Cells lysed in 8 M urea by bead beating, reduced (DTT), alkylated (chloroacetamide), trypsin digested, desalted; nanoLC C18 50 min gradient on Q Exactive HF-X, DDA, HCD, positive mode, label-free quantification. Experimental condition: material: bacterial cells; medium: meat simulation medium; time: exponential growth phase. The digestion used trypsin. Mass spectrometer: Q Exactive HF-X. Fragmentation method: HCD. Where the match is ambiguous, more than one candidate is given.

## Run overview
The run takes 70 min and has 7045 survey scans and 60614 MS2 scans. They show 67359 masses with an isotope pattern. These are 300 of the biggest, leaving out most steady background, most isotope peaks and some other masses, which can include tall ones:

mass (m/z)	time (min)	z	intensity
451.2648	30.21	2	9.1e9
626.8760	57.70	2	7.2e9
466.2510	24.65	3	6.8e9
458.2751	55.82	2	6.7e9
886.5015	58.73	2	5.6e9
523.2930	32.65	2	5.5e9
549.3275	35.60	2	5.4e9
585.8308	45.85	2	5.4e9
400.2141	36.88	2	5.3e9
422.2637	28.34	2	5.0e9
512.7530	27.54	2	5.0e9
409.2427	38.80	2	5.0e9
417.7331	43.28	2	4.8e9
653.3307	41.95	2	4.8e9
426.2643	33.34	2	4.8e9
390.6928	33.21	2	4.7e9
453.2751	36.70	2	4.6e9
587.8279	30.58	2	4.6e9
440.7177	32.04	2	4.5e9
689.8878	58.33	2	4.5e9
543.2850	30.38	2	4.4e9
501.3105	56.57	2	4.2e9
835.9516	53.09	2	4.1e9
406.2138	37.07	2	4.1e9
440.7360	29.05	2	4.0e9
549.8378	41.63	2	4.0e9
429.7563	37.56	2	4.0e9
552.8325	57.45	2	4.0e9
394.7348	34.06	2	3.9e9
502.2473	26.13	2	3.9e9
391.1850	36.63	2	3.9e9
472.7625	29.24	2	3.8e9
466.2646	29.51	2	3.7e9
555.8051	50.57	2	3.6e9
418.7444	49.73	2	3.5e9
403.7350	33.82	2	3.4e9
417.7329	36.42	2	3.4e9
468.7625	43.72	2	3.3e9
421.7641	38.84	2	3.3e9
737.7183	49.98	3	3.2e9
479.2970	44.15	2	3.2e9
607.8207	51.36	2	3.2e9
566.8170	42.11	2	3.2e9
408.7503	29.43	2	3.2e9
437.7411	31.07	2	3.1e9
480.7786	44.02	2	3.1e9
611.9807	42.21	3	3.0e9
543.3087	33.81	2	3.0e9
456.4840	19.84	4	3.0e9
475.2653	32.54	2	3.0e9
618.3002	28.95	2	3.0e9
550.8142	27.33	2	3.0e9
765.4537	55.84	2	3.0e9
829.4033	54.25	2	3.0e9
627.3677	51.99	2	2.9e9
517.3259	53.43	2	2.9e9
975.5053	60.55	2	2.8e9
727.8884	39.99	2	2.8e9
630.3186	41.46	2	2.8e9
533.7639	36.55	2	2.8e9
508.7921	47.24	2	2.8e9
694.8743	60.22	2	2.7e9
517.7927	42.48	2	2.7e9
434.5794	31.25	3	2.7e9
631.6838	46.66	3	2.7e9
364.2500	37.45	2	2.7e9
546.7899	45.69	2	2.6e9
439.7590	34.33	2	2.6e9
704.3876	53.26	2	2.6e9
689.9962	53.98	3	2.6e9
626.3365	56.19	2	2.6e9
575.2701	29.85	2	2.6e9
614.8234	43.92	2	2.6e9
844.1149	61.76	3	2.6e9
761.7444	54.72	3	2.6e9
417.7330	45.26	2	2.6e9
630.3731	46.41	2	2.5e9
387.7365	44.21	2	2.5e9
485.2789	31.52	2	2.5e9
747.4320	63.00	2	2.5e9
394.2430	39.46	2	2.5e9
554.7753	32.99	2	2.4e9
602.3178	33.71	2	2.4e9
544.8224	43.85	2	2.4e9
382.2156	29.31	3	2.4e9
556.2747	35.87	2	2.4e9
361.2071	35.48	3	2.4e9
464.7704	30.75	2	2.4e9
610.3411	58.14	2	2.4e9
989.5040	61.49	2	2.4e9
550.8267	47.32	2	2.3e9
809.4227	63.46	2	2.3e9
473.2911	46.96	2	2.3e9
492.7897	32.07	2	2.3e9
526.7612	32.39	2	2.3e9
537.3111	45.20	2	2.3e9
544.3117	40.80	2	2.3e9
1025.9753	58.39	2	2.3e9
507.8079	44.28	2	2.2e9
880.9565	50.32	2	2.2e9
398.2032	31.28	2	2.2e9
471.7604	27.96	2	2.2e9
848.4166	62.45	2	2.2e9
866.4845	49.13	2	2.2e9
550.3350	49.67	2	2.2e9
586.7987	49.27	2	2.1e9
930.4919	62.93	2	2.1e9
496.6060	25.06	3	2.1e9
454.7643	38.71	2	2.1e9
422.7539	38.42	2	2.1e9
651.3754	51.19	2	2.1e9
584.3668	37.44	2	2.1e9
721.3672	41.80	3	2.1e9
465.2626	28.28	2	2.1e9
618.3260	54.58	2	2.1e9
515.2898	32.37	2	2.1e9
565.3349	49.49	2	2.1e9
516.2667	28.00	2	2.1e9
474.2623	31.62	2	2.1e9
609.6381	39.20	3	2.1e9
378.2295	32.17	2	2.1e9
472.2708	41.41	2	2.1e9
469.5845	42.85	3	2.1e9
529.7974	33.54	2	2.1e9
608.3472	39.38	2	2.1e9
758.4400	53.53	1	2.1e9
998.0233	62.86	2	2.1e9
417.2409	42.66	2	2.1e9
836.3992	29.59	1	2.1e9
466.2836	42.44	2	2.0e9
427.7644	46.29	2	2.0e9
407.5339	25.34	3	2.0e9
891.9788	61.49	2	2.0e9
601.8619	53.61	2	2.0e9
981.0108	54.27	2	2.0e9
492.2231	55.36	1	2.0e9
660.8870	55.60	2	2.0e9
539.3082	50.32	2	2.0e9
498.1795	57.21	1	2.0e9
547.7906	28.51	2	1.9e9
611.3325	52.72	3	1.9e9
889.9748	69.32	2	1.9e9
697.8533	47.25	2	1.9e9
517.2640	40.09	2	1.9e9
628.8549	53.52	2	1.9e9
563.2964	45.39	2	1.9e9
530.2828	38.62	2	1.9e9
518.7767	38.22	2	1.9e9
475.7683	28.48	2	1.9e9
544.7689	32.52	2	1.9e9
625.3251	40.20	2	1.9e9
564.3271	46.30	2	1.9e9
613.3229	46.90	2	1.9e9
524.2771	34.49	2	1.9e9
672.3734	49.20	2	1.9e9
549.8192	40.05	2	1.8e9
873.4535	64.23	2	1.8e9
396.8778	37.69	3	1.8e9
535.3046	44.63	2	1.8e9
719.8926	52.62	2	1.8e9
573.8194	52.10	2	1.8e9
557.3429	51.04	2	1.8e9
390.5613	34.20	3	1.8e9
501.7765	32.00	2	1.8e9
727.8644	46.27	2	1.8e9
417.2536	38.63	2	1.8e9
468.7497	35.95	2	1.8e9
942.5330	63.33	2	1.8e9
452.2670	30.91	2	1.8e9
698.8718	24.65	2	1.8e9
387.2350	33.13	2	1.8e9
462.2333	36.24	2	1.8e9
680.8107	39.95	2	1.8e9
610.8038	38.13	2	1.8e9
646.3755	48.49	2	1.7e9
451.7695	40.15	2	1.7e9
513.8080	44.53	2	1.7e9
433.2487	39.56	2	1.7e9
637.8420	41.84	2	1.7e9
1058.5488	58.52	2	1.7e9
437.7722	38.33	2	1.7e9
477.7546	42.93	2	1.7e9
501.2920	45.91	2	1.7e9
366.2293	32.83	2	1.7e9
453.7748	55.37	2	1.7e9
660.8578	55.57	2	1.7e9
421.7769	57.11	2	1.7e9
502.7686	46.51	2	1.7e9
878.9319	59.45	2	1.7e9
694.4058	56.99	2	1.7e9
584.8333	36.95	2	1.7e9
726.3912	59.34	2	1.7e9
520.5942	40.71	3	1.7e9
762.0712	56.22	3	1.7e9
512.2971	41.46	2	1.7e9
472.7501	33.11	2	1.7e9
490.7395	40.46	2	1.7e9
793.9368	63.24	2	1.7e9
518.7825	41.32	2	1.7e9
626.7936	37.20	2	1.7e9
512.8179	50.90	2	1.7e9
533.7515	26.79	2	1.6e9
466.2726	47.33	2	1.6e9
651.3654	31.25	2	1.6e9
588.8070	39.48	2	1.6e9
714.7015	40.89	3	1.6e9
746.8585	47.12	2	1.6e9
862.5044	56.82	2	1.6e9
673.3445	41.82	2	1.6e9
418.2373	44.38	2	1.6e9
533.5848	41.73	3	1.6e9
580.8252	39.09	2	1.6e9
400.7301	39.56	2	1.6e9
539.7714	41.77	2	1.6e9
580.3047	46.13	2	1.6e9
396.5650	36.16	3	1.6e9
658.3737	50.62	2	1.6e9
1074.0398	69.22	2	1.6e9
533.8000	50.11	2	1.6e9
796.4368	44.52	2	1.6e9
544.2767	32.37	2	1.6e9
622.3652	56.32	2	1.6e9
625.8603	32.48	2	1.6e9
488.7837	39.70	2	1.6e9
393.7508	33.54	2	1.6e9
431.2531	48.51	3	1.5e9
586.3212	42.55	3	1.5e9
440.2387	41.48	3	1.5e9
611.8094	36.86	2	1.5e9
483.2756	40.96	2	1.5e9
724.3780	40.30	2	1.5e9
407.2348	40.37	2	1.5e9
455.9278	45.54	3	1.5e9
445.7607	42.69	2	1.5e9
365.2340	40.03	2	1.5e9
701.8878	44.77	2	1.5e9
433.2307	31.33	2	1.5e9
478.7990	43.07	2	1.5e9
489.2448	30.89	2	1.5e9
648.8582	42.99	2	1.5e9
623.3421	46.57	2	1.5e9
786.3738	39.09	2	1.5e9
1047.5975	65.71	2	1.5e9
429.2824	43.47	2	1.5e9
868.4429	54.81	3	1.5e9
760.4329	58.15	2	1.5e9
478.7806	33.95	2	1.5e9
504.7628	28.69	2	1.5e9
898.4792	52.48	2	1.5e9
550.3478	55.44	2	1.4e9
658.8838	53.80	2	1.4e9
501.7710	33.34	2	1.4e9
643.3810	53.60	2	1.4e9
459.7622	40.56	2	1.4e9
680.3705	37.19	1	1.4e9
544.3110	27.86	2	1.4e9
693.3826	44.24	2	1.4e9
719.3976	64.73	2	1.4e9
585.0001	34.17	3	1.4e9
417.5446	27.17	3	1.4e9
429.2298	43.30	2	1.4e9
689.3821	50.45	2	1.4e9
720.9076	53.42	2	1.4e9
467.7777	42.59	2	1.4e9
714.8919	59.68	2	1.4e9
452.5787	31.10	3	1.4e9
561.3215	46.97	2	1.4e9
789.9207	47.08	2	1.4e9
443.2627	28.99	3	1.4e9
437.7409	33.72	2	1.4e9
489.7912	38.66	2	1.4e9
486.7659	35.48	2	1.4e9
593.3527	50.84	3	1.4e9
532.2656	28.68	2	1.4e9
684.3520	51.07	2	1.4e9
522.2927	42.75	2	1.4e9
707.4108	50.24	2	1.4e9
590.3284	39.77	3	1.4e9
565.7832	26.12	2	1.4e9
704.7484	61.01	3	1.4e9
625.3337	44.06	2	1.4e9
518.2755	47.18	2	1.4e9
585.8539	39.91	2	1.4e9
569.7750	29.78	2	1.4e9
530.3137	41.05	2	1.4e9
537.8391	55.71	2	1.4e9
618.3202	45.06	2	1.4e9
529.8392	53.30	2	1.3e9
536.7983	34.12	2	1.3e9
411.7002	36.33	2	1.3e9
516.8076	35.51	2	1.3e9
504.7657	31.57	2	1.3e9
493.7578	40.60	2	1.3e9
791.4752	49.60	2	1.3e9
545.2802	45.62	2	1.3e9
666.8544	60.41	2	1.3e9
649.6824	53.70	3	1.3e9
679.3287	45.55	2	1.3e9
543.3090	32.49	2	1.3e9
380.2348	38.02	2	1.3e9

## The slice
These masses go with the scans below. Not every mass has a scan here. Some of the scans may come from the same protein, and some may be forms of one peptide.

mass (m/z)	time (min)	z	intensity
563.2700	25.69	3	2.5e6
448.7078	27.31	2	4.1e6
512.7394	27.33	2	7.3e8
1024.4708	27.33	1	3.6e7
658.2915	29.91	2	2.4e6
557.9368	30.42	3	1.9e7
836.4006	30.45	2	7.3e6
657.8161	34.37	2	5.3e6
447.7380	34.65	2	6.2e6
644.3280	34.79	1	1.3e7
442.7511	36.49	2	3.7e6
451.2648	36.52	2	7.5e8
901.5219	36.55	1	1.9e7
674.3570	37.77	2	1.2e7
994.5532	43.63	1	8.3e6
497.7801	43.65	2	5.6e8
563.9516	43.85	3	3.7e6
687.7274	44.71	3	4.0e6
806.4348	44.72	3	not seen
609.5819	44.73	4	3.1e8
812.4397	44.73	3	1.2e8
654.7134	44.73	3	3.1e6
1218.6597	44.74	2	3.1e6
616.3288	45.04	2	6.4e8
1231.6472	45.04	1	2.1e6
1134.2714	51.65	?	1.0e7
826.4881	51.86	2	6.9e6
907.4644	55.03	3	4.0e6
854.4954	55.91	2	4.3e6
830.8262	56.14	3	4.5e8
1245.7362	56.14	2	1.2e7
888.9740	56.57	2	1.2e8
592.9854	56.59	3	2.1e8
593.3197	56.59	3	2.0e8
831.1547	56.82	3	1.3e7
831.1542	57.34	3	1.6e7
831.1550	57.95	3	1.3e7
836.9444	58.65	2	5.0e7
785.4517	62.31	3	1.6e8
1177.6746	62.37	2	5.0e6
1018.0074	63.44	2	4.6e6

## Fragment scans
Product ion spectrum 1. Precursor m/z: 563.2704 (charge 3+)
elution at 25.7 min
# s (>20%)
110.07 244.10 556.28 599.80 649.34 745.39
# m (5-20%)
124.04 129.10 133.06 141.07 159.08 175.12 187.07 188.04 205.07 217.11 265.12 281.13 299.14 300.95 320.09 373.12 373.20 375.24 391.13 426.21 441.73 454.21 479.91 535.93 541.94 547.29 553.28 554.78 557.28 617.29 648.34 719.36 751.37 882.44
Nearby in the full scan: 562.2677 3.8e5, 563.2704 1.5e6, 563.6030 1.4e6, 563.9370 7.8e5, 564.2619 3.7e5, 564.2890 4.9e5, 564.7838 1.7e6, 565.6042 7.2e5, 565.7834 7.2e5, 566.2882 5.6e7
Suggested sequence: ADGM(ox)VSGATHPTGDTVR, 99%
Matched peaks: 175.12 -> y1 +R | 375.24 -> y3 +TV | 547.29 -> y5 +GD | 648.34 -> y6 +T | 745.39 -> y7 +P | 373.20 -> y7++ | 882.44 -> y8 +H | 441.73 -> y8++ | 556.28 -> y11++ +GAT | 599.80 -> y12++ +S | 649.34 -> y13++ +V | 751.37 -> y15++ +GM(ox) | 187.07 -> b2 +AD | 244.10 -> b3 +G | 391.13 -> b4 +M(ox) | 719.36 -> y15-CH4SO++ | 373.12 -> b4-H2O | 159.08 -> a2 | 541.94 -> precursor-CH4SO+++ | 205.07 -> int. GM(ox) | 320.09 -> int. DGM(ox) | 110.07 -> imm. H

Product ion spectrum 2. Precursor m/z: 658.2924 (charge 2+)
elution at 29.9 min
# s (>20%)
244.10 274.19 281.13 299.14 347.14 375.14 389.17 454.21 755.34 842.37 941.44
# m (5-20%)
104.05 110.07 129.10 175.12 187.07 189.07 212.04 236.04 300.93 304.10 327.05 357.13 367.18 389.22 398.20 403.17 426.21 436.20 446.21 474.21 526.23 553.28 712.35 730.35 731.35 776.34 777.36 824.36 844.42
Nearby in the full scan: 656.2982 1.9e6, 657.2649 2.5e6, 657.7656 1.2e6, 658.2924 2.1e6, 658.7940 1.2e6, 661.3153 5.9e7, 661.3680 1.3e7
Suggested sequence: ADGMVSGATHPTGD, 99%
Matched peaks: 389.17 -> y4 | 526.23 -> y5 +H | 755.34 -> y8 +GAT | 842.37 -> y9 +S | 941.44 -> y10 +V | 187.07 -> b2 +AD | 244.10 -> b3 +G | 375.14 -> b4 +M | 474.21 -> b5 +V | 824.36 -> y9-H2O | 357.13 -> b4-H2O | 347.14 -> a4 | 446.21 -> a5 | 189.07 -> int. GM | 304.10 -> int. DGM | 367.18 -> int. GATH | 104.05 -> imm. M | 110.07 -> imm. H

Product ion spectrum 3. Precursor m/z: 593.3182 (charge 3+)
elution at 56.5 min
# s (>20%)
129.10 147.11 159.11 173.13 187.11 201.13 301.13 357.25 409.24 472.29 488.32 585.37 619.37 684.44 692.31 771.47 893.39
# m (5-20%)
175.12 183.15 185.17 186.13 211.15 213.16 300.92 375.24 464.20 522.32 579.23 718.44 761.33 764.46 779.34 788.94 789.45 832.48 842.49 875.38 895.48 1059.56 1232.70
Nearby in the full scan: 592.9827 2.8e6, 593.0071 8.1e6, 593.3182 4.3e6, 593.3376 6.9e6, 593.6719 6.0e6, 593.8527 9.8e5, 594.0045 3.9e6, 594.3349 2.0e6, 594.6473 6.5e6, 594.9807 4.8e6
Suggested sequence: YHYDLSNLSVIDPLK at M+1, 99%
Matched peaks: 147.11 -> y1 +K | 357.25 -> y3 +PL | 472.29 -> y4 +D | 585.37 -> y5 +I | 684.44 -> y6 +V | 771.47 -> y7 +S | 301.13 -> b2 +YH | 464.20 -> b3 +Y | 579.23 -> b4 +D | 692.31 -> b5 +L | 779.34 -> b6 +S | 893.39 -> b7 +N | 129.10 -> y1-H2O | 761.33 -> b6-H2O | 875.38 -> b7-H2O | 159.11 -> int. SV-CO | 173.13 -> int. LS-CO | 183.15 -> int. PL-CO | 185.17 -> int. VI-CO | 187.11 -> int. SV | 201.13 -> int. LS | 211.15 -> int. PL | 213.16 -> int. VI

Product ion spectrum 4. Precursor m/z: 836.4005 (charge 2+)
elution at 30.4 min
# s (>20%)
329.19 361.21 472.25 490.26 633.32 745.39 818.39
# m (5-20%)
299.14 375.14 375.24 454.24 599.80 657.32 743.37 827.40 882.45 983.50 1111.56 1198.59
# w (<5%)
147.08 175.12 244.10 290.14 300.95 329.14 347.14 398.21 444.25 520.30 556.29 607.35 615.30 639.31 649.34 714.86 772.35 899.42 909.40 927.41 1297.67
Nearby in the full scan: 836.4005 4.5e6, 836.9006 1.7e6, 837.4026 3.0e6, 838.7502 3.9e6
Relative to scan 1, this peptide measures about 16.00 Da lighter. Shared peaks include that scan's b3, y1, y3, y7, y8, y11++, y12++ and y13++. Moved by the same mass, divided by the ion's charge: that scan's b4 to 375.14, y15++ to 743.37.
Suggested sequence: ADGMVSGATHPTGDTVR, 99%
Matched peaks: 175.12 -> y1 +R | 375.24 -> y3 +TV | 745.39 -> y7 | 882.45 -> y8 +H | 983.50 -> y9 +T | 1111.56 -> y11 +GA | 556.29 -> y11++ | 1198.59 -> y12 +S | 599.80 -> y12++ | 1297.67 -> y13 +V | 649.34 -> y13++ | 714.86 -> y14++ +M | 743.37 -> y15++ +G | 244.10 -> b3 +ADG | 375.14 -> b4 +M | 927.41 -> b10 | 909.40 -> b10-H2O | 347.14 -> a4 | 899.42 -> a10 | 827.40 -> precursor-H2O++

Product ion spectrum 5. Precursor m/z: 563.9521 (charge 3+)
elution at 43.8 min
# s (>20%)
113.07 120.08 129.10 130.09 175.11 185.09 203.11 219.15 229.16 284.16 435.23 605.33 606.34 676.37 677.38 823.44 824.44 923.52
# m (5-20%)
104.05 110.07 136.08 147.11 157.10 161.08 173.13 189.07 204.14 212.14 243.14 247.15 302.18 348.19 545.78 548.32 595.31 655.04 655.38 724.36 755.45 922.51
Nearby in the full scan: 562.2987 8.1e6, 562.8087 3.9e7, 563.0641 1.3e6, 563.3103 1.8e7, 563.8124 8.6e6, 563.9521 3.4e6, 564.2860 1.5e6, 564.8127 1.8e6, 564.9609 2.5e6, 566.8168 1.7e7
Suggested sequence: not identified

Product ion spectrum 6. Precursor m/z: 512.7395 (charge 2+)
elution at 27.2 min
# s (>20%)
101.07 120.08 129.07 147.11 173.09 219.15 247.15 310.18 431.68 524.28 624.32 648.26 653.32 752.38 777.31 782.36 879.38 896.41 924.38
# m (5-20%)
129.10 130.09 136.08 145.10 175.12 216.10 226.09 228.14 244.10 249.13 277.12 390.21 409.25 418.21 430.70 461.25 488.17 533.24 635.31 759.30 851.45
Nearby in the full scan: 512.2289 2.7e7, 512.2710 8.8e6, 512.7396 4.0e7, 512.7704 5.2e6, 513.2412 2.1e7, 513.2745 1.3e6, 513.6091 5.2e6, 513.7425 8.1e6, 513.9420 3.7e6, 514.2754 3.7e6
Suggested sequence: GANEEDVYK, 99%
Matched peaks: 147.11 -> y1 +K | 310.18 -> y2 +Y | 409.25 -> y3 +V | 524.28 -> y4 +D | 653.32 -> y5 +E | 782.36 -> y6 +E | 896.41 -> y7 +N | 129.07 -> b2 +GA | 129.10 -> y1-H2O | 130.09 -> y1-NH3 | 635.31 -> y5-H2O | 879.38 -> y7-NH3 | 226.09 -> b3-NH3 | 101.07 -> a2 | 216.10 -> int. NE-CO | 244.10 -> int. NE | 488.17 -> int. NEED | 136.08 -> imm. Y
Likely also present: VFEDDNER (2+, m/z 512.23): 175.12 -> y1 | 247.15 -> b2 | 418.21 -> y3 | 533.24 -> y4 | 648.26 -> y5 | 777.31 -> y6 | 924.38 -> y7

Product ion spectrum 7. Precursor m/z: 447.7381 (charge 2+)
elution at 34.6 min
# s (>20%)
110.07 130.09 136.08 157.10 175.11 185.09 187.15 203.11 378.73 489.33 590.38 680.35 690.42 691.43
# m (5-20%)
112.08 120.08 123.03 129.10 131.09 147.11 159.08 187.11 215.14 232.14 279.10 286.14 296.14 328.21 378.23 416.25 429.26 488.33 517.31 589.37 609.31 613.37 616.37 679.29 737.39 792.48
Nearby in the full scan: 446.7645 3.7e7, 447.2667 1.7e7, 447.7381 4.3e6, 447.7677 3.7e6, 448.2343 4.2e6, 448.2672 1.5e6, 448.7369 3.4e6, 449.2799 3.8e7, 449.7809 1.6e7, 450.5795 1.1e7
Suggested sequence: YDVN(deam)ALAK, 30%
Matched peaks: 147.11 -> y1 +K | 517.31 -> y5 | 616.37 -> y6 +V | 279.10 -> b2 +YD | 130.09 -> y1-NH3 | 136.08 -> imm. Y | 131.09 -> y1-NH3 isotope

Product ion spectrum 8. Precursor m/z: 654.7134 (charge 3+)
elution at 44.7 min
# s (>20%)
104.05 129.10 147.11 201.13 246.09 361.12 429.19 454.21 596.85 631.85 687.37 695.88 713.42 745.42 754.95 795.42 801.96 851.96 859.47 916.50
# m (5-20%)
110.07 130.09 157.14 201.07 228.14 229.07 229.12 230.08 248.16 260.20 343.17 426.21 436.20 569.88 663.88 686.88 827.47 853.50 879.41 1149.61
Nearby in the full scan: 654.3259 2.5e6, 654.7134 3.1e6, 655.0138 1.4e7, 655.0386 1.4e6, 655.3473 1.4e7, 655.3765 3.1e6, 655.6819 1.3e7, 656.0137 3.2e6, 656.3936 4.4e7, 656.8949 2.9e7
Suggested sequence: SGATHPTGDTVRPALQIIK, 85%
Matched peaks: 147.11 -> y1 +K | 260.20 -> y2 +I | 569.88 -> y10++ | 754.95 -> y14++ | 454.21 -> b5 | 795.42 -> b16++ | 851.96 -> b17++ +I | 129.10 -> y1-H2O | 130.09 -> y1-NH3 | 436.20 -> b5-H2O | 426.21 -> a5 | 110.07 -> imm. H

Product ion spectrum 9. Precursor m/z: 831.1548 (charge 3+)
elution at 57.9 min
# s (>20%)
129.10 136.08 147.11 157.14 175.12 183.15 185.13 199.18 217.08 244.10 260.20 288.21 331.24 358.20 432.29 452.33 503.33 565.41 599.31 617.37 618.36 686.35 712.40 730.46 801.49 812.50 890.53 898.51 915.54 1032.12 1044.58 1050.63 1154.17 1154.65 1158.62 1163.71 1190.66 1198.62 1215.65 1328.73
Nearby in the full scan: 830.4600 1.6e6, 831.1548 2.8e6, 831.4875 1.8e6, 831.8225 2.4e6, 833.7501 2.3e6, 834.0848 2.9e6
Suggested sequence: LAN(deam)EGLIKPILLGNENAINATAIK, 95%
Matched peaks: 147.11 -> y1 +K | 260.20 -> y2 +I | 331.24 -> y3 +A | 432.29 -> y4 +T | 503.33 -> y5 +A | 617.37 -> y6 +N | 730.46 -> y7 +I | 801.49 -> y8 +A | 915.54 -> y9 +N | 1044.58 -> y10 +E | 1158.62 -> y11 +N | 1215.65 -> y12 +G | 1328.73 -> y13 +L | 890.53 -> y17++ | 1032.12 -> y20++ +GLI | 1154.17 -> y22++ +N(deam)E | 185.13 -> b2 +LA | 599.31 -> b6 | 712.40 -> b7 +I | 1050.63 -> b10 +KPI | 1163.71 -> b11 +L | 129.10 -> y1-H2O | 898.51 -> y9-NH3 | 1198.62 -> y12-NH3 | 157.14 -> a2 | 244.10 -> int. NE | 452.33 -> int. LIKP

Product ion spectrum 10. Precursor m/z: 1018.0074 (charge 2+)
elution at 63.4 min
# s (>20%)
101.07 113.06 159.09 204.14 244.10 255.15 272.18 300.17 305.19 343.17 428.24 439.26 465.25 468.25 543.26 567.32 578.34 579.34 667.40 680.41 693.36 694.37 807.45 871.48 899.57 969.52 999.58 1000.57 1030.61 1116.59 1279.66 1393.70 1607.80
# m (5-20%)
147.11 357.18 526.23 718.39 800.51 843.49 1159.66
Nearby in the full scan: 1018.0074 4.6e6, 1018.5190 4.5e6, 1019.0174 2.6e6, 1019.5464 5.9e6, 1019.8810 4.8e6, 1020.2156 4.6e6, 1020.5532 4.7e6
Suggested sequence: WLQDVNYFGTMLVYTGK, 90%
Matched peaks: 147.11 -> y1 +K | 204.14 -> y2 +G | 305.19 -> y3 +T | 468.25 -> y4 +Y | 567.32 -> y5 +V | 680.41 -> y6 +L | 969.52 -> y9 +GTM | 1116.59 -> y10 +F | 1279.66 -> y11 +Y | 1393.70 -> y12 +N | 1607.80 -> y14 +DV | 300.17 -> b2 +WL | 428.24 -> b3 +Q | 543.26 -> b4 +D | 526.23 -> b4-NH3 | 272.18 -> a2 | 244.10 -> int. QD | 343.17 -> int. QDV | 357.18 -> int. LQD | 101.07 -> imm. Q | 159.09 -> imm. W

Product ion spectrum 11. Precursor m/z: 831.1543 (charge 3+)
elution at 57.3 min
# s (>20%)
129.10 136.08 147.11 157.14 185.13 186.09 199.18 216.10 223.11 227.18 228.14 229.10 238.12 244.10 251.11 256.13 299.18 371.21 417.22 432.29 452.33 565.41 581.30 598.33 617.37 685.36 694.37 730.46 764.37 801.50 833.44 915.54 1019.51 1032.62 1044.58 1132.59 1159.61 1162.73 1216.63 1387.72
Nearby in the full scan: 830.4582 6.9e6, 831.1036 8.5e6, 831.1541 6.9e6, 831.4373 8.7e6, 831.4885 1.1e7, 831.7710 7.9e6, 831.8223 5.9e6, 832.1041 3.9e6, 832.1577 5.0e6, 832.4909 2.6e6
The same precursor as scan 9. A modification may sit on another residue here, which would move the fragments between the two sites. The peaks in common include scan 9's b2, y1, y4, y6, y7, y8, y9 and y10.
Suggested sequence: LANEGLIKPILLGN(deam)ENAINATAIK, 98%
Matched peaks: 147.11 -> y1 +K | 432.29 -> y4 +TAI | 617.37 -> y6 +NA | 730.46 -> y7 +I | 801.50 -> y8 +A | 915.54 -> y9 +N | 1044.58 -> y10 +E | 1159.61 -> y11 +N(deam) | 1216.63 -> y12 +G | 1032.62 -> y20++ | 185.13 -> b2 +LA | 299.18 -> b3 +N | 598.33 -> b6 +EGL | 1162.73 -> b11 | 129.10 -> y1-H2O | 581.30 -> b6-NH3 | 157.14 -> a2 | 186.09 -> int. AN | 199.18 -> int. LI-CO | 216.10 -> int. NE-CO | 227.18 -> int. LI | 228.14 -> int. IN | 244.10 -> int. NE | 452.33 -> int. LIKP

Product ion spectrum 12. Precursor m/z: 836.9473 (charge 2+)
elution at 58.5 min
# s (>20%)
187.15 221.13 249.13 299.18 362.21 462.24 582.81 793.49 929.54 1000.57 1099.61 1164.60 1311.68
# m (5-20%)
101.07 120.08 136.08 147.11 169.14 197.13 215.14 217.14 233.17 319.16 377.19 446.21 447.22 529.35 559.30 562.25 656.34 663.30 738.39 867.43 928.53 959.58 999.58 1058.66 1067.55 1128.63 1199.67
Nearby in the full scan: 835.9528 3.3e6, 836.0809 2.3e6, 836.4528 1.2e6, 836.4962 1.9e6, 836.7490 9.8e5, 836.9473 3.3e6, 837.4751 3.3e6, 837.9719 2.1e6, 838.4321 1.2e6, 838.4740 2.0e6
Suggested sequence: TFIFPSLESGNIGYK, 99%
Matched peaks: 147.11 -> y1 +K | 738.39 -> y7 | 867.43 -> y8 +E | 1067.55 -> y10 +SL | 1164.60 -> y11 +P | 582.81 -> y11++ | 1311.68 -> y12 +F | 656.34 -> y12++ | 249.13 -> b2 +TF | 362.21 -> b3 +I | 221.13 -> a2 | 120.08 -> imm. F | 136.08 -> imm. Y

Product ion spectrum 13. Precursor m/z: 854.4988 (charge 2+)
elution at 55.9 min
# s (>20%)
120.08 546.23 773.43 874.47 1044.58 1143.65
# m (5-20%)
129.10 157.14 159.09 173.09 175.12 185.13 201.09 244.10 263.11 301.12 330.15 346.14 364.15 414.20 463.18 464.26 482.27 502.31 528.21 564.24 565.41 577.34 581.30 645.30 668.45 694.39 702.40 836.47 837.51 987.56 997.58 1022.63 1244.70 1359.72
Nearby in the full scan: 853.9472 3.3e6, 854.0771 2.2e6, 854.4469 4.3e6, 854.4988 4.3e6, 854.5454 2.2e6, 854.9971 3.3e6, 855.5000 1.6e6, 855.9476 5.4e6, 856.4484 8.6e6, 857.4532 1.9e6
Suggested sequence: LANEGLIKPILLGNEN, 55%
Matched peaks: 997.58 -> y9 | 185.13 -> b2 +LA | 244.10 -> y2-H2O | 581.30 -> b6-NH3 | 694.39 -> b7-NH3 | 157.14 -> a2

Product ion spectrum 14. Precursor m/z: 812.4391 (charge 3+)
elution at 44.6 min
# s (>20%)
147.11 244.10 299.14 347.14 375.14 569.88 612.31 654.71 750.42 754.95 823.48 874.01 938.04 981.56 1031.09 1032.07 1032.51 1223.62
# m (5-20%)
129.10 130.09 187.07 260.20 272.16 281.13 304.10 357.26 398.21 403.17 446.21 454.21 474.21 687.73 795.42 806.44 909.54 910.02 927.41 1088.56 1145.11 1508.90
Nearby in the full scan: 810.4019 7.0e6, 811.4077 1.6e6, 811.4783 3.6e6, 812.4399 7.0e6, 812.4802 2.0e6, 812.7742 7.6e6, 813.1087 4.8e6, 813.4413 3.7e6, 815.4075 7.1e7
Against scan 8, the neutral mass is about 473.18 Da heavier. Recurring here: scan 8's y1, y2, y10++ and y14++. Moved by the same mass, divided by the ion's charge: scan 8's b17++ to 1088.56 (b22++ here).
Suggested sequence: ADGMVSGATHPTGDTVRPALQIIK, 90%
Matched peaks: 147.11 -> y1 +K | 260.20 -> y2 +I | 569.88 -> y10++ | 1508.90 -> y14 | 754.95 -> y14++ | 823.48 -> y15++ +H | 874.01 -> y16++ +T | 938.04 -> y18++ +GA | 981.56 -> y19++ +S | 1031.09 -> y20++ +V | 750.42 -> y22+++ +GM | 187.07 -> b2 +AD | 244.10 -> b3 +G | 375.14 -> b4 +M | 474.21 -> b5 +V | 927.41 -> b10 | 1088.56 -> b22++ | 1145.11 -> b23++ +I | 129.10 -> y1-H2O | 130.09 -> y1-NH3 | 347.14 -> a4 | 446.21 -> a5 | 806.44 -> precursor-H2O+++ | 304.10 -> int. DGM | 403.17 -> int. DGMV

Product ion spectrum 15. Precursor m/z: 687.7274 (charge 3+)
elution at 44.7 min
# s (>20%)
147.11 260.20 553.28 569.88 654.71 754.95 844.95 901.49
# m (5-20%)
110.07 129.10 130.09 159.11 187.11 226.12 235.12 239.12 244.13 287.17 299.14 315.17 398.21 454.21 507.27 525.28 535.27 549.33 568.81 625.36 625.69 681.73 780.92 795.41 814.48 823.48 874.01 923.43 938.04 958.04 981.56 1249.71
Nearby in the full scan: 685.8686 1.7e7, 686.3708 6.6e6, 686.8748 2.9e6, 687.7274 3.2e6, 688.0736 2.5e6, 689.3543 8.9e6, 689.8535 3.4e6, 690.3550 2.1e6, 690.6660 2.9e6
Compared with scan 8, this peptide measures about 99.04 Da heavier. Recurring here: scan 8's y1, y2, y10++ and y14++. Shifted by that mass, divided by the ion's charge: scan 8's b16++ to 844.95 (b17++ here), b17++ to 901.49 (b18++ here).
Suggested sequence: VSGATHPTGDTVRPALQIIK, 99%
Matched peaks: 147.11 -> y1 +K | 260.20 -> y2 +I | 569.88 -> y10++ | 754.95 -> y14++ | 823.48 -> y15++ +H | 874.01 -> y16++ +T | 938.04 -> y18++ +GA | 625.69 -> y18+++ | 981.56 -> y19++ +S | 654.71 -> y19+++ | 187.11 -> b2 +VS | 244.13 -> b3 +G | 315.17 -> b4 +A | 553.28 -> b6 +TH | 923.43 -> b10 | 780.92 -> b16++ | 844.95 -> b17++ +Q | 901.49 -> b18++ +I | 958.04 -> b19++ +I | 129.10 -> y1-H2O | 130.09 -> y1-NH3 | 814.48 -> y15-H2O++ | 226.12 -> b3-H2O | 398.21 -> b5-H2O | 535.27 -> b6-H2O | 159.11 -> a2 | 287.17 -> a4 | 525.28 -> a6 | 681.73 -> precursor-H2O+++ | 235.12 -> int. HP | 239.12 -> int. TH | 110.07 -> imm. H

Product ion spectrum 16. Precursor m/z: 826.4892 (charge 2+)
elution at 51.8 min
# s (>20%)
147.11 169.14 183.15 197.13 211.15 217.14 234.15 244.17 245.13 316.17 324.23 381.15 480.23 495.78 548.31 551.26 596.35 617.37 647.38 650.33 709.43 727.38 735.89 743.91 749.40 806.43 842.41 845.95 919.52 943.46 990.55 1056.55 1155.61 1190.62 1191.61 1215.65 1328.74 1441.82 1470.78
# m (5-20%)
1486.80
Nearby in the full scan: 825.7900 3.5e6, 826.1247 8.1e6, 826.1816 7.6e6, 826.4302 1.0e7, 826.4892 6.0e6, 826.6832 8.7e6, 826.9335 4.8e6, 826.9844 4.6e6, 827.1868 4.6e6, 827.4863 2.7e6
Relative to scan 9, this peptide measures about 839.48 Da lighter. Shared peaks include that scan's y1, y6, y12 and y13. Moved by the same mass: that scan's b10 to 211.15 (b2 here), b11 to 324.23 (b3 here).
Suggested sequence: PILLGNENAINATAIK, 80%
Matched peaks: 147.11 -> y1 +K | 617.37 -> y6 | 1215.65 -> y12 | 1328.74 -> y13 +L | 1441.82 -> y14 +L | 211.15 -> b2 +PI | 324.23 -> b3 +L | 183.15 -> a2

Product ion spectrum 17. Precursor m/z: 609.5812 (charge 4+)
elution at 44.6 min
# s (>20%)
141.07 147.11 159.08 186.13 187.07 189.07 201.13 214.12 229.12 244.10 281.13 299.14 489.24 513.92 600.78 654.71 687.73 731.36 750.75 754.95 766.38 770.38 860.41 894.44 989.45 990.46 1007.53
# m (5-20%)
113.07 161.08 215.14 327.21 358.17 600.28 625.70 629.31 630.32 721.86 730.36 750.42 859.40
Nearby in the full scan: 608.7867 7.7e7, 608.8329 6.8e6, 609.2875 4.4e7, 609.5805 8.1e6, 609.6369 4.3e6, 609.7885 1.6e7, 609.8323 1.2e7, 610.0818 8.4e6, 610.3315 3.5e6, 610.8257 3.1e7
The same neutral mass as scan 14, at another charge and at about the same time. The peaks in common include that scan's b2, b3, y1, y14++ and y22+++.
Suggested sequence: ADGMVSGATHPTGDTVRPALQIIK, 90%
Matched peaks: 147.11 -> y1 +K | 754.95 -> y14++ | 625.70 -> y18+++ | 654.71 -> y19+++ +S | 687.73 -> y20+++ +V | 750.42 -> y22+++ +GM | 187.07 -> b2 +AD | 244.10 -> b3 +G | 159.08 -> a2 | 750.75 -> y22+++ isotope

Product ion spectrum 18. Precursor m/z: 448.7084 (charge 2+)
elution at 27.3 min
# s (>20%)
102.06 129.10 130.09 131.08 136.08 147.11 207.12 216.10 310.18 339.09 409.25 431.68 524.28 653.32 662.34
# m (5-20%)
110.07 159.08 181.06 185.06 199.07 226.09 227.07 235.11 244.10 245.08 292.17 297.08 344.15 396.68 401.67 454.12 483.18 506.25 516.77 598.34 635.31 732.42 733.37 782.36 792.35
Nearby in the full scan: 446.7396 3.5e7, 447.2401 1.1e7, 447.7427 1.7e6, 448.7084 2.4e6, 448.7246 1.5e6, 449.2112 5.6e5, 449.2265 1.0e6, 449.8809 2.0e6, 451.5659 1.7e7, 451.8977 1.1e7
Compared with scan 6, this peptide measures about 128.06 Da lighter. The two peak together, so the shorter may have broken off the longer in the ion source. Shared peaks include that scan's y1, y2, y3, y4, y5 and y6.
Suggested sequence: NEEDVYK, 99%
Matched peaks: 147.11 -> y1 +K | 310.18 -> y2 +Y | 409.25 -> y3 +V | 524.28 -> y4 +D | 653.32 -> y5 +E | 782.36 -> y6 +E | 244.10 -> b2 +NE | 129.10 -> y1-H2O | 130.09 -> y1-NH3 | 292.17 -> y2-H2O | 635.31 -> y5-H2O | 226.09 -> b2-H2O | 227.07 -> b2-NH3 | 216.10 -> a2 | 245.08 -> int. ED | 344.15 -> int. EDV | 102.06 -> imm. E | 136.08 -> imm. Y

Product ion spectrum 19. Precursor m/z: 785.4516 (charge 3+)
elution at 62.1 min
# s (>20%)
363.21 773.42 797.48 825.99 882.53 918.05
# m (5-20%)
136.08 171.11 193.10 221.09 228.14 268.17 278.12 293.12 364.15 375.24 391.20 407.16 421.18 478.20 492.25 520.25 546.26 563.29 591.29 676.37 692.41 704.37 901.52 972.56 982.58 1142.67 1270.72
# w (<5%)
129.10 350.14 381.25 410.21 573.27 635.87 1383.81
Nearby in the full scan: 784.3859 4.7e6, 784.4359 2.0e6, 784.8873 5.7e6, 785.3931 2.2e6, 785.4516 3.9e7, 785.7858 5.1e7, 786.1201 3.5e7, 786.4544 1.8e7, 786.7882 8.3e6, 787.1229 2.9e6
Suggested sequence: LGGYEAIGPILQGLAKPVSDLSR, 99%
Matched peaks: 375.24 -> y3 +LSR | 676.37 -> y6 +VSD | 773.42 -> y7 +P | 901.52 -> y8 +K | 972.56 -> y9 +A | 1142.67 -> y11 +GL | 1270.72 -> y12 +Q | 635.87 -> y12++ | 1383.81 -> y13 +L | 692.41 -> y13++ | 797.48 -> y15++ +PI | 825.99 -> y16++ +G | 882.53 -> y17++ +I | 918.05 -> y18++ +A | 982.58 -> y19++ +E | 171.11 -> b2 +LG | 228.14 -> b3 +G | 391.20 -> b4 +Y | 520.25 -> b5 +E | 591.29 -> b6 +A | 704.37 -> b7 +I | 573.27 -> b6-H2O | 363.21 -> a4 | 563.29 -> a6 | 193.10 -> int. GY-CO | 221.09 -> int. GY | 268.17 -> int. IGP | 278.12 -> int. GGY | 293.12 -> int. YE | 350.14 -> int. GYE | 364.15 -> int. YEA | 381.25 -> int. IGPI | 407.16 -> int. GGYE | 421.18 -> int. GYEA | 136.08 -> imm. Y

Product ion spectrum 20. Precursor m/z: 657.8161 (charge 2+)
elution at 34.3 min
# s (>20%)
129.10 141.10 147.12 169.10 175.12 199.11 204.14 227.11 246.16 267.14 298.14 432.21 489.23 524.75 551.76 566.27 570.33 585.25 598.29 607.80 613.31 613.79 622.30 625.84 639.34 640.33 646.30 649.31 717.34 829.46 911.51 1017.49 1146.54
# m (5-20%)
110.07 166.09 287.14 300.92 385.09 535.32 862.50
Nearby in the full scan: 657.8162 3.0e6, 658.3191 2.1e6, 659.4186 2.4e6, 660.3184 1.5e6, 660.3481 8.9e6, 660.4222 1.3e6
Suggested sequence: APESNVAGHANTF, 99%
Matched peaks: 166.09 -> y1 +F | 267.14 -> y2 +T | 646.30 -> y6 | 717.34 -> y7 +A | 1017.49 -> y10 +SNV | 1146.54 -> y11 +E | 622.30 -> y12++ +P | 169.10 -> b2 +AP | 298.14 -> b3 +E | 598.29 -> b6 +SNV | 432.21 -> b9++ +AGH | 524.75 -> b11++ +AN | 613.79 -> y12-NH3++ | 566.27 -> b12-H2O++ | 141.10 -> a2 | 649.31 -> precursor-NH3++ | 199.11 -> int. PE-CO | 227.11 -> int. PE | 287.14 -> int. ANT | 110.07 -> imm. H

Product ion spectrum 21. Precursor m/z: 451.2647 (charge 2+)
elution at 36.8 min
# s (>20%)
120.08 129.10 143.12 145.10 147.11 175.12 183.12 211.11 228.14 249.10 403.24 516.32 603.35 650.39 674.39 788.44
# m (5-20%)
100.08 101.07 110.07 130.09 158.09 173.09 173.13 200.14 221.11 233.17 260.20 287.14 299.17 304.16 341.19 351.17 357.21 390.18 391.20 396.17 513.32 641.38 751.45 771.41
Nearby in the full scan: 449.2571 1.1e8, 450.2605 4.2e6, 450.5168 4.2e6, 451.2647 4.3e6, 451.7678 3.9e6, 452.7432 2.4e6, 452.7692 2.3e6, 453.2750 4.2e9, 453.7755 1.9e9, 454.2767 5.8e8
Suggested sequence: LNASLVER, 99%
Matched peaks: 175.12 -> y1 +R | 304.16 -> y2 +E | 403.24 -> y3 +V | 516.32 -> y4 +L | 603.35 -> y5 +S | 674.39 -> y6 +A | 788.44 -> y7 +N | 228.14 -> b2 +LN | 299.17 -> b3 +A | 158.09 -> y1-NH3 | 287.14 -> y2-NH3 | 771.41 -> y7-NH3 | 211.11 -> b2-NH3 | 200.14 -> a2

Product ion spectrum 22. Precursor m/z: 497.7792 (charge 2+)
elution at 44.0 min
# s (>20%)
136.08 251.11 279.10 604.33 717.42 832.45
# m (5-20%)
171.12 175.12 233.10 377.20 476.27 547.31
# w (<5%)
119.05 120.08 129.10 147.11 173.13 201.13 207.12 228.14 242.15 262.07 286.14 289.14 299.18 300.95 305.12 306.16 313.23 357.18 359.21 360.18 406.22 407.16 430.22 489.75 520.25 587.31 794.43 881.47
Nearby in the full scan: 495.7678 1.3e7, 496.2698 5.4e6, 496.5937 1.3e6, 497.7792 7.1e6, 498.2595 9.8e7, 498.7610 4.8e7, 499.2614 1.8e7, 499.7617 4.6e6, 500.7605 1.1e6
Suggested sequence: ISGAFIMQK, 90%
Matched peaks: 147.11 -> y1 +K | 406.22 -> y3 +MQ | 794.43 -> y7 | 881.47 -> y8 +S | 201.13 -> b2 +IS | 129.10 -> y1-H2O | 173.13 -> a2 | 120.08 -> imm. F
Likely also present: YDIGAVAMR (2+, m/z 498.26): 175.12 -> y1 | 279.10 -> b2 | 306.16 -> y2 | 377.20 -> y3 | 476.27 -> y4 | 520.25 -> b5 | 547.31 -> y5 | 604.33 -> y6 | 717.42 -> y7 | 832.45 -> y8

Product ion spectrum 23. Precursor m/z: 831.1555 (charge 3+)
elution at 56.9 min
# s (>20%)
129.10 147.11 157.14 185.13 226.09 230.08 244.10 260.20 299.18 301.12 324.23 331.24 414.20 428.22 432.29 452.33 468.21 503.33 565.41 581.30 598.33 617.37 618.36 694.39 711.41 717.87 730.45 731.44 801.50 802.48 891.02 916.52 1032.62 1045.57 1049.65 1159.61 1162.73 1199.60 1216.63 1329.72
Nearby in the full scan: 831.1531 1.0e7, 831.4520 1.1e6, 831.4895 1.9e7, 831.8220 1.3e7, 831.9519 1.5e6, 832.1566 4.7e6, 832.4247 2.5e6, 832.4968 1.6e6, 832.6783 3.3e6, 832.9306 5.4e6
The same precursor as scan 9. A modification may sit on another residue here, which would move the fragments between the two sites. Recurring here: scan 9's y1, y2, y3, y4, y5, y6, y7 and y8.
Suggested sequence: LANEGLIKPILLGNEN(deam)AINATAIK, 65%; else LANEGLIKPILLGNENAIN(deam)ATAIK, 30%
The peaks do not settle the modification site.
Matched peaks for the first candidate: 147.11 -> y1 +K | 260.20 -> y2 +I | 331.24 -> y3 +A | 432.29 -> y4 +T | 503.33 -> y5 +A | 617.37 -> y6 +N | 730.45 -> y7 +I | 801.50 -> y8 +A | 916.52 -> y9 +N(deam) | 1045.57 -> y10 +E | 1159.61 -> y11 +N | 1216.63 -> y12 +G | 1329.72 -> y13 +L | 891.02 -> y17++ | 1032.62 -> y20++ +GLI | 185.13 -> b2 +LA | 299.18 -> b3 +N | 428.22 -> b4 +E | 598.33 -> b6 +GL | 711.41 -> b7 +I | 1049.65 -> b10 +KPI | 1162.73 -> b11 +L | 129.10 -> y1-H2O | 1199.60 -> y12-NH3 | 468.21 -> b5-NH3 | 581.30 -> b6-NH3 | 694.39 -> b7-NH3 | 157.14 -> a2 | 226.09 -> int. NE-H2O | 244.10 -> int. NE | 301.12 -> int. NEG | 324.23 -> int. PIL | 414.20 -> int. NEGL | 452.33 -> int. LIKP

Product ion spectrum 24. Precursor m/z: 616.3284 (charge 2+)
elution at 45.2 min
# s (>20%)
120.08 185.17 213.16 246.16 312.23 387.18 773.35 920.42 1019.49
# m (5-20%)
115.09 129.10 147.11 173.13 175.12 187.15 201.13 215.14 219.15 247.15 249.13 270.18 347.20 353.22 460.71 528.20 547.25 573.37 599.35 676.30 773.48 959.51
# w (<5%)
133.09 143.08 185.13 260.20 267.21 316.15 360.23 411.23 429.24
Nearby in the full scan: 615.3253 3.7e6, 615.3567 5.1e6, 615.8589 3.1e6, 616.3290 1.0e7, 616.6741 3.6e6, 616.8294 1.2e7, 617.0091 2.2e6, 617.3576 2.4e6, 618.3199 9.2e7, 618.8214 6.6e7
Suggested sequence: VIVFPEGEDAR, 99%
Matched peaks: 175.12 -> y1 +R | 246.16 -> y2 +A | 547.25 -> y5 +GED | 676.30 -> y6 +E | 773.35 -> y7 +P | 387.18 -> y7++ | 920.42 -> y8 +F | 460.71 -> y8++ | 1019.49 -> y9 +V | 213.16 -> b2 +VI | 312.23 -> b3 +V | 185.17 -> a2 | 219.15 -> int. VF-CO | 247.15 -> int. VF | 360.23 -> int. IVF | 528.20 -> int. PEGED | 120.08 -> imm. F

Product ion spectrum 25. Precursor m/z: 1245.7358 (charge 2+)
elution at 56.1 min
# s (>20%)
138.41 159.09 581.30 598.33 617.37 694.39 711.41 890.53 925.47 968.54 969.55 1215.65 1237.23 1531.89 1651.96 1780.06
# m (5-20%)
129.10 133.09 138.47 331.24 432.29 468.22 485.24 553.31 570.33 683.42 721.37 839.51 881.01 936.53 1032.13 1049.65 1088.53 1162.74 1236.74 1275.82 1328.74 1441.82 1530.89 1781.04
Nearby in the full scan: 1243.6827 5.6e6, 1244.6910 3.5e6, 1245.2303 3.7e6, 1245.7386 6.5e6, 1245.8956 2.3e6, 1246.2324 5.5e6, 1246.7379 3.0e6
Relative to scan 11, this peptide measures about 0.98 Da lighter. The peaks in common include scan 11's b6, b11, y4 and y6. Shifted by that mass, divided by the ion's charge: that scan's y12 to 1215.65, y20++ to 1032.13.
Suggested sequence: LANEGLIKPILLGNENAINATAIK, 99%
Matched peaks: 331.24 -> y3 +AIK | 432.29 -> y4 +T | 617.37 -> y6 +NA | 1215.65 -> y12 | 1328.74 -> y13 +L | 1441.82 -> y14 +L | 1651.96 -> y16 +PI | 1780.06 -> y17 +K | 890.53 -> y17++ | 1032.13 -> y20++ +GLI | 485.24 -> b5 | 598.33 -> b6 +L | 711.41 -> b7 +I | 839.51 -> b8 +K | 1049.65 -> b10 +PI | 1162.74 -> b11 +L | 1275.82 -> b12 +L | 881.01 -> b17++ | 129.10 -> y1-H2O | 468.22 -> b5-NH3 | 581.30 -> b6-NH3 | 694.39 -> b7-NH3 | 570.33 -> a6 | 683.42 -> a7 | 1237.23 -> precursor-NH3++

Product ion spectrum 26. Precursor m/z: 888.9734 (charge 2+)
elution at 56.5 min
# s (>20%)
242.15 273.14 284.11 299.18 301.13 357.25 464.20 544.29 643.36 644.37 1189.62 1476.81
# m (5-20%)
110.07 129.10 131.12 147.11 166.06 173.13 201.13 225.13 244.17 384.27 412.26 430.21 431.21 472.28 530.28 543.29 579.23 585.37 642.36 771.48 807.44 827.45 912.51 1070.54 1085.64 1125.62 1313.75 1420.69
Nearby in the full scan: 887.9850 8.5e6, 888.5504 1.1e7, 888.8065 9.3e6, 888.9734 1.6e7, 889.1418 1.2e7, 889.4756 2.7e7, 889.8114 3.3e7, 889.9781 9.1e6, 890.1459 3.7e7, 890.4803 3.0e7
Suggested sequence: YHYDLSNLSVIDPLK, 99%
Matched peaks: 147.11 -> y1 +K | 357.25 -> y3 +PL | 472.28 -> y4 +D | 585.37 -> y5 +I | 771.48 -> y7 +SV | 1085.64 -> y10 +SNL | 1313.75 -> y12 +DL | 1476.81 -> y13 +Y | 807.44 -> y14++ +H | 301.13 -> b2 +YH | 464.20 -> b3 +Y | 579.23 -> b4 +D | 1420.69 -> b12 | 129.10 -> y1-H2O | 273.14 -> a2 | 173.13 -> int. LS-CO | 201.13 -> int. LS | 110.07 -> imm. H

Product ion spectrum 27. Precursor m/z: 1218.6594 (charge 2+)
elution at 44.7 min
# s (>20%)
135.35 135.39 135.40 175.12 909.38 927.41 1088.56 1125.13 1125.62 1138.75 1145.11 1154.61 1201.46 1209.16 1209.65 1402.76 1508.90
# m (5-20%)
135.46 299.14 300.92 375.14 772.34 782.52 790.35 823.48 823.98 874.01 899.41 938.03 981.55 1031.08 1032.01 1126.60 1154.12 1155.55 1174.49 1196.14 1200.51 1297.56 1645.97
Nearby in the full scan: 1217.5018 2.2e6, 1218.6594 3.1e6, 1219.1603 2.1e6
Suggested sequence: ADGMVSGATHPTGDTVRPALQIIK at M+1, 90%
Matched peaks: 782.52 -> y7 | 1138.75 -> y10 +TVR | 1508.90 -> y14 | 1645.97 -> y15 +H | 823.48 -> y15++ | 874.01 -> y16++ +T | 938.03 -> y18++ +GA | 981.55 -> y19++ +S | 1031.08 -> y20++ +V | 1125.13 -> y22++ +GM | 375.14 -> b4 | 790.35 -> b9 | 927.41 -> b10 +H | 1297.56 -> b14 | 1032.01 -> b21++ | 1088.56 -> b22++ +I | 1145.11 -> b23++ +I | 772.34 -> b9-H2O | 899.41 -> a10 | 1209.16 -> precursor-H2O++ | 1209.65 -> precursor-NH3++ | 1125.62 -> y22++ isotope

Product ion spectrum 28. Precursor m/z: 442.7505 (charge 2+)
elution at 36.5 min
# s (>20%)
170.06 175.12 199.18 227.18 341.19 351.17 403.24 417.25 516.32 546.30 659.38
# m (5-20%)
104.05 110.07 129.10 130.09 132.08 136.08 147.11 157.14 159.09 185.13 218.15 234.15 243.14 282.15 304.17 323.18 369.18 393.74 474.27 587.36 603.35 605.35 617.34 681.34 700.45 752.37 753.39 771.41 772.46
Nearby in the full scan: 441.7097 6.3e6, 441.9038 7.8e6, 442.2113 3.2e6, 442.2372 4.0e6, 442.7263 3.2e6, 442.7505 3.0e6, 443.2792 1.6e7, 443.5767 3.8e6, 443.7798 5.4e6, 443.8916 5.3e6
Relative to scan 21, this peptide measures about 17.03 Da lighter. Shared peaks include scan 21's y1, y2, y3, y4 and y5. Moved by the same mass: scan 21's b3 to 282.15, y7 to 771.41.
Suggested sequence: LN(-nh3)ASLVER, 70%
Matched peaks: 175.12 -> y1 +R | 304.17 -> y2 +E | 403.24 -> y3 +V | 516.32 -> y4 +L | 603.35 -> y5 +S | 771.41 -> y7 +N(-nh3)A | 282.15 -> b3 +LN(-nh3)A | 369.18 -> b4 +S | 753.39 -> y7-H2O | 351.17 -> b4-H2O | 341.19 -> a4

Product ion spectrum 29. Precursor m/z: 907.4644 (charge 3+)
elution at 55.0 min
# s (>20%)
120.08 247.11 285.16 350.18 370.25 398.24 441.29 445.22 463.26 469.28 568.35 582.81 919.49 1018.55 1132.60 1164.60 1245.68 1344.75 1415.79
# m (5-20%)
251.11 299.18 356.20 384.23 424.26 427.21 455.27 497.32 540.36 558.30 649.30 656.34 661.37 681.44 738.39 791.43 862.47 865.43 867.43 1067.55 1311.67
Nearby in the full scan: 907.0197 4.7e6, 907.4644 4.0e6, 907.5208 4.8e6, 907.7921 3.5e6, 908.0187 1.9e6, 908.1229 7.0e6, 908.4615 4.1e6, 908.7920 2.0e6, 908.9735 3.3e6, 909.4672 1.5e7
Relative to scan 12, the neutral mass is about 1047.49 Da heavier. The peaks in common include scan 12's y7, y8, y10, y11, y11++, y12 and y12++.
Suggested sequence: APESNVAGHANTFIFPSLESGNIGYK, 60%
Matched peaks: 738.39 -> y7 | 867.43 -> y8 +E | 1067.55 -> y10 +SL | 1164.60 -> y11 +P | 582.81 -> y11++ | 1311.67 -> y12 +F | 656.34 -> y12++ | 350.18 -> y3-NH3 | 463.26 -> y4-NH3 | 285.16 -> int. NVA | 120.08 -> imm. F
Likely also present: LAGGVAVINVGAATETELK (2+, m/z 907.01): 299.18 -> b4 | 398.24 -> b5 | 469.28 -> b6 | 568.35 -> b7 | 681.44 -> b8 | 791.43 -> y7 | 862.47 -> y8 | 919.49 -> y9 | 1018.55 -> y10 | 1132.60 -> y11 | 1245.68 -> y12 | 1344.75 -> y13 | 1415.79 -> y14

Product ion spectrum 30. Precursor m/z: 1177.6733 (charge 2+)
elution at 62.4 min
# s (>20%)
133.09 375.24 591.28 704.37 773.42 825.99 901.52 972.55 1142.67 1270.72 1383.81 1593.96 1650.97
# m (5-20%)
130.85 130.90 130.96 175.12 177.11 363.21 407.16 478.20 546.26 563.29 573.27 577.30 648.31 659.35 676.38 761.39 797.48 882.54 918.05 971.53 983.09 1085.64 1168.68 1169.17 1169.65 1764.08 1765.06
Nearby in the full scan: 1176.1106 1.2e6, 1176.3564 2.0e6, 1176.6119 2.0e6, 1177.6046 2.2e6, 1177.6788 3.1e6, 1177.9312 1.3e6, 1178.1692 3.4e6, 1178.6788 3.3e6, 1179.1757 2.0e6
The same neutral mass as scan 19, at another charge and at about the same time. Shared peaks include that scan's y9, y11, y12, y13, y15++, y16++, y17++ and y18++.
Suggested sequence: LGGYEAIGPILQGLAKPVSDLSR, 99%
Matched peaks: 175.12 -> y1 +R | 375.24 -> y3 +LS | 577.30 -> y5 +SD | 676.38 -> y6 +V | 773.42 -> y7 +P | 901.52 -> y8 +K | 972.55 -> y9 +A | 1085.64 -> y10 +L | 1142.67 -> y11 +G | 1270.72 -> y12 +Q | 1383.81 -> y13 +L | 1593.96 -> y15 +PI | 797.48 -> y15++ | 1650.97 -> y16 +G | 825.99 -> y16++ | 1764.08 -> y17 +I | 882.54 -> y17++ | 918.05 -> y18++ +A | 591.28 -> b6 | 704.37 -> b7 +I | 761.39 -> b8 +G | 971.53 -> b10 +PI | 659.35 -> y6-NH3 | 573.27 -> b6-H2O | 563.29 -> a6 | 1169.17 -> precursor-NH3++ | 407.16 -> int. GGYE

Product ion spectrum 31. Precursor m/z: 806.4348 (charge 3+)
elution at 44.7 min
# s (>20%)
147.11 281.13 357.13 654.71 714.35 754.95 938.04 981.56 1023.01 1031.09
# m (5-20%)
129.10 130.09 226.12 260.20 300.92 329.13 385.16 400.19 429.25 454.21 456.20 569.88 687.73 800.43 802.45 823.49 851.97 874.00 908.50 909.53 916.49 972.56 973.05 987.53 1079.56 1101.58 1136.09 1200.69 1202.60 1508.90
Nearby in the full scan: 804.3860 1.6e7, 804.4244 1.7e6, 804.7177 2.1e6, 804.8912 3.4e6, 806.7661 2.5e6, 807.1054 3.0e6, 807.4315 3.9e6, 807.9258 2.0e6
Suggested sequence: AD(-h2o)GMVSGATHPTGDTVRPALQIIK, 35%
Matched peaks: 147.11 -> y1 +K | 260.20 -> y2 +I | 569.88 -> y10++ | 1508.90 -> y14 | 754.95 -> y14++ | 823.49 -> y15++ +H | 874.00 -> y16++ +T | 909.53 -> y17++ +A | 938.04 -> y18++ +G | 981.56 -> y19++ +S | 1031.09 -> y20++ +V | 357.13 -> b4 | 456.20 -> b5 +V | 1023.01 -> b21++ | 1079.56 -> b22++ +I | 1136.09 -> b23++ +I | 129.10 -> y1-H2O | 130.09 -> y1-NH3 | 972.56 -> y19-H2O++ | 973.05 -> y19-NH3++ | 329.13 -> a4 | 800.43 -> precursor-H2O+++ | 385.16 -> int. D(-h2o)GMV

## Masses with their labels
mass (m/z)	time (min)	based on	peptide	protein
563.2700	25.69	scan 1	ADGM(ox)VSGATHPTGDTVR	pta
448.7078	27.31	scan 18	NEEDVYK	pta
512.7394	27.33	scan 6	GANEEDVYK	pta
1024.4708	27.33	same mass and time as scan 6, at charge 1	GANEEDVYK	pta
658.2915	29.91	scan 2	ADGMVSGATHPTGD	pta
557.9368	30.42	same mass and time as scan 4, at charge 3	ADGMVSGATHPTGDTVR	pta
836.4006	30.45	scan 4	ADGMVSGATHPTGDTVR	pta
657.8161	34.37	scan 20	APESNVAGHANTF	pta
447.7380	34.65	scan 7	YDVN(deam)ALAK (only a guess)	pta, if the peptide is right
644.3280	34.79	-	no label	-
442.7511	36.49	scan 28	LN(-nh3)ASLVER (uncertain)	pta, if the peptide is right
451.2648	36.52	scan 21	LNASLVER	pta
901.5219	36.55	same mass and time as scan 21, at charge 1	LNASLVER	pta
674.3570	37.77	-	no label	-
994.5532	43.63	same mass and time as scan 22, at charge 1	ISGAFIMQK	pta
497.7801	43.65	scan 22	ISGAFIMQK	pta
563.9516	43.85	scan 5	no label	-
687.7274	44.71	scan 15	VSGATHPTGDTVRPALQIIK	pta
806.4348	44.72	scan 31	AD(-h2o)GMVSGATHPTGDTVRPALQIIK (only a guess)	pta, if the peptide is right
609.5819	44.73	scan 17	ADGMVSGATHPTGDTVRPALQIIK	pta
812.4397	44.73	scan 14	ADGMVSGATHPTGDTVRPALQIIK	pta
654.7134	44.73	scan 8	SGATHPTGDTVRPALQIIK	pta
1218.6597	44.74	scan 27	ADGMVSGATHPTGDTVRPALQIIK at M+1	pta
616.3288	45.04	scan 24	VIVFPEGEDAR	pta
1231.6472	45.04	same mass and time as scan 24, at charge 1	VIVFPEGEDAR	pta
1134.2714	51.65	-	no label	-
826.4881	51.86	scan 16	PILLGNENAINATAIK (uncertain)	pta, if the peptide is right
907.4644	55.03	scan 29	APESNVAGHANTFIFPSLESGNIGYK (uncertain)	pta, if the peptide is right
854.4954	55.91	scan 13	LANEGLIKPILLGNEN (uncertain)	pta, if the peptide is right
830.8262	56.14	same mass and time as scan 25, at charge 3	LANEGLIKPILLGNENAINATAIK	pta
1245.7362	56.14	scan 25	LANEGLIKPILLGNENAINATAIK	pta
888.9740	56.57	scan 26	YHYDLSNLSVIDPLK	pta
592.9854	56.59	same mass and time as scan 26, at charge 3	YHYDLSNLSVIDPLK	pta
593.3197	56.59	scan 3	YHYDLSNLSVIDPLK at M+1	pta
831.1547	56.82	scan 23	LANEGLIKPILLGNEN(deam)AINATAIK (site uncertain)	pta
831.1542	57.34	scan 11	LANEGLIKPILLGN(deam)ENAINATAIK	pta
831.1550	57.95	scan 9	LAN(deam)EGLIKPILLGNENAINATAIK	pta
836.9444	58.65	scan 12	TFIFPSLESGNIGYK	pta
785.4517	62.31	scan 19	LGGYEAIGPILQGLAKPVSDLSR	pta
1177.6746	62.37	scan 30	LGGYEAIGPILQGLAKPVSDLSR	pta
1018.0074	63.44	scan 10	WLQDVNYFGTMLVYTGK	pta

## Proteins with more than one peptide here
- Scans 1, 2, 3, 4, 6, 8, 9, 10, 11, 12, 14, 15, 17, 18, 19, 20, 21, 22, 23, 24, 25, 26, 27 and 30: 16 peptides of Phosphate acetyltransferase (pta, A0A9Q3XW24). These scans cover residues 18-28, 36-74, 83-90, 103-143, 151-159, 256-281 and 286-317 of its 328 residues. Scans 7, 13, 16, 28, 29 and 31 may belong here too.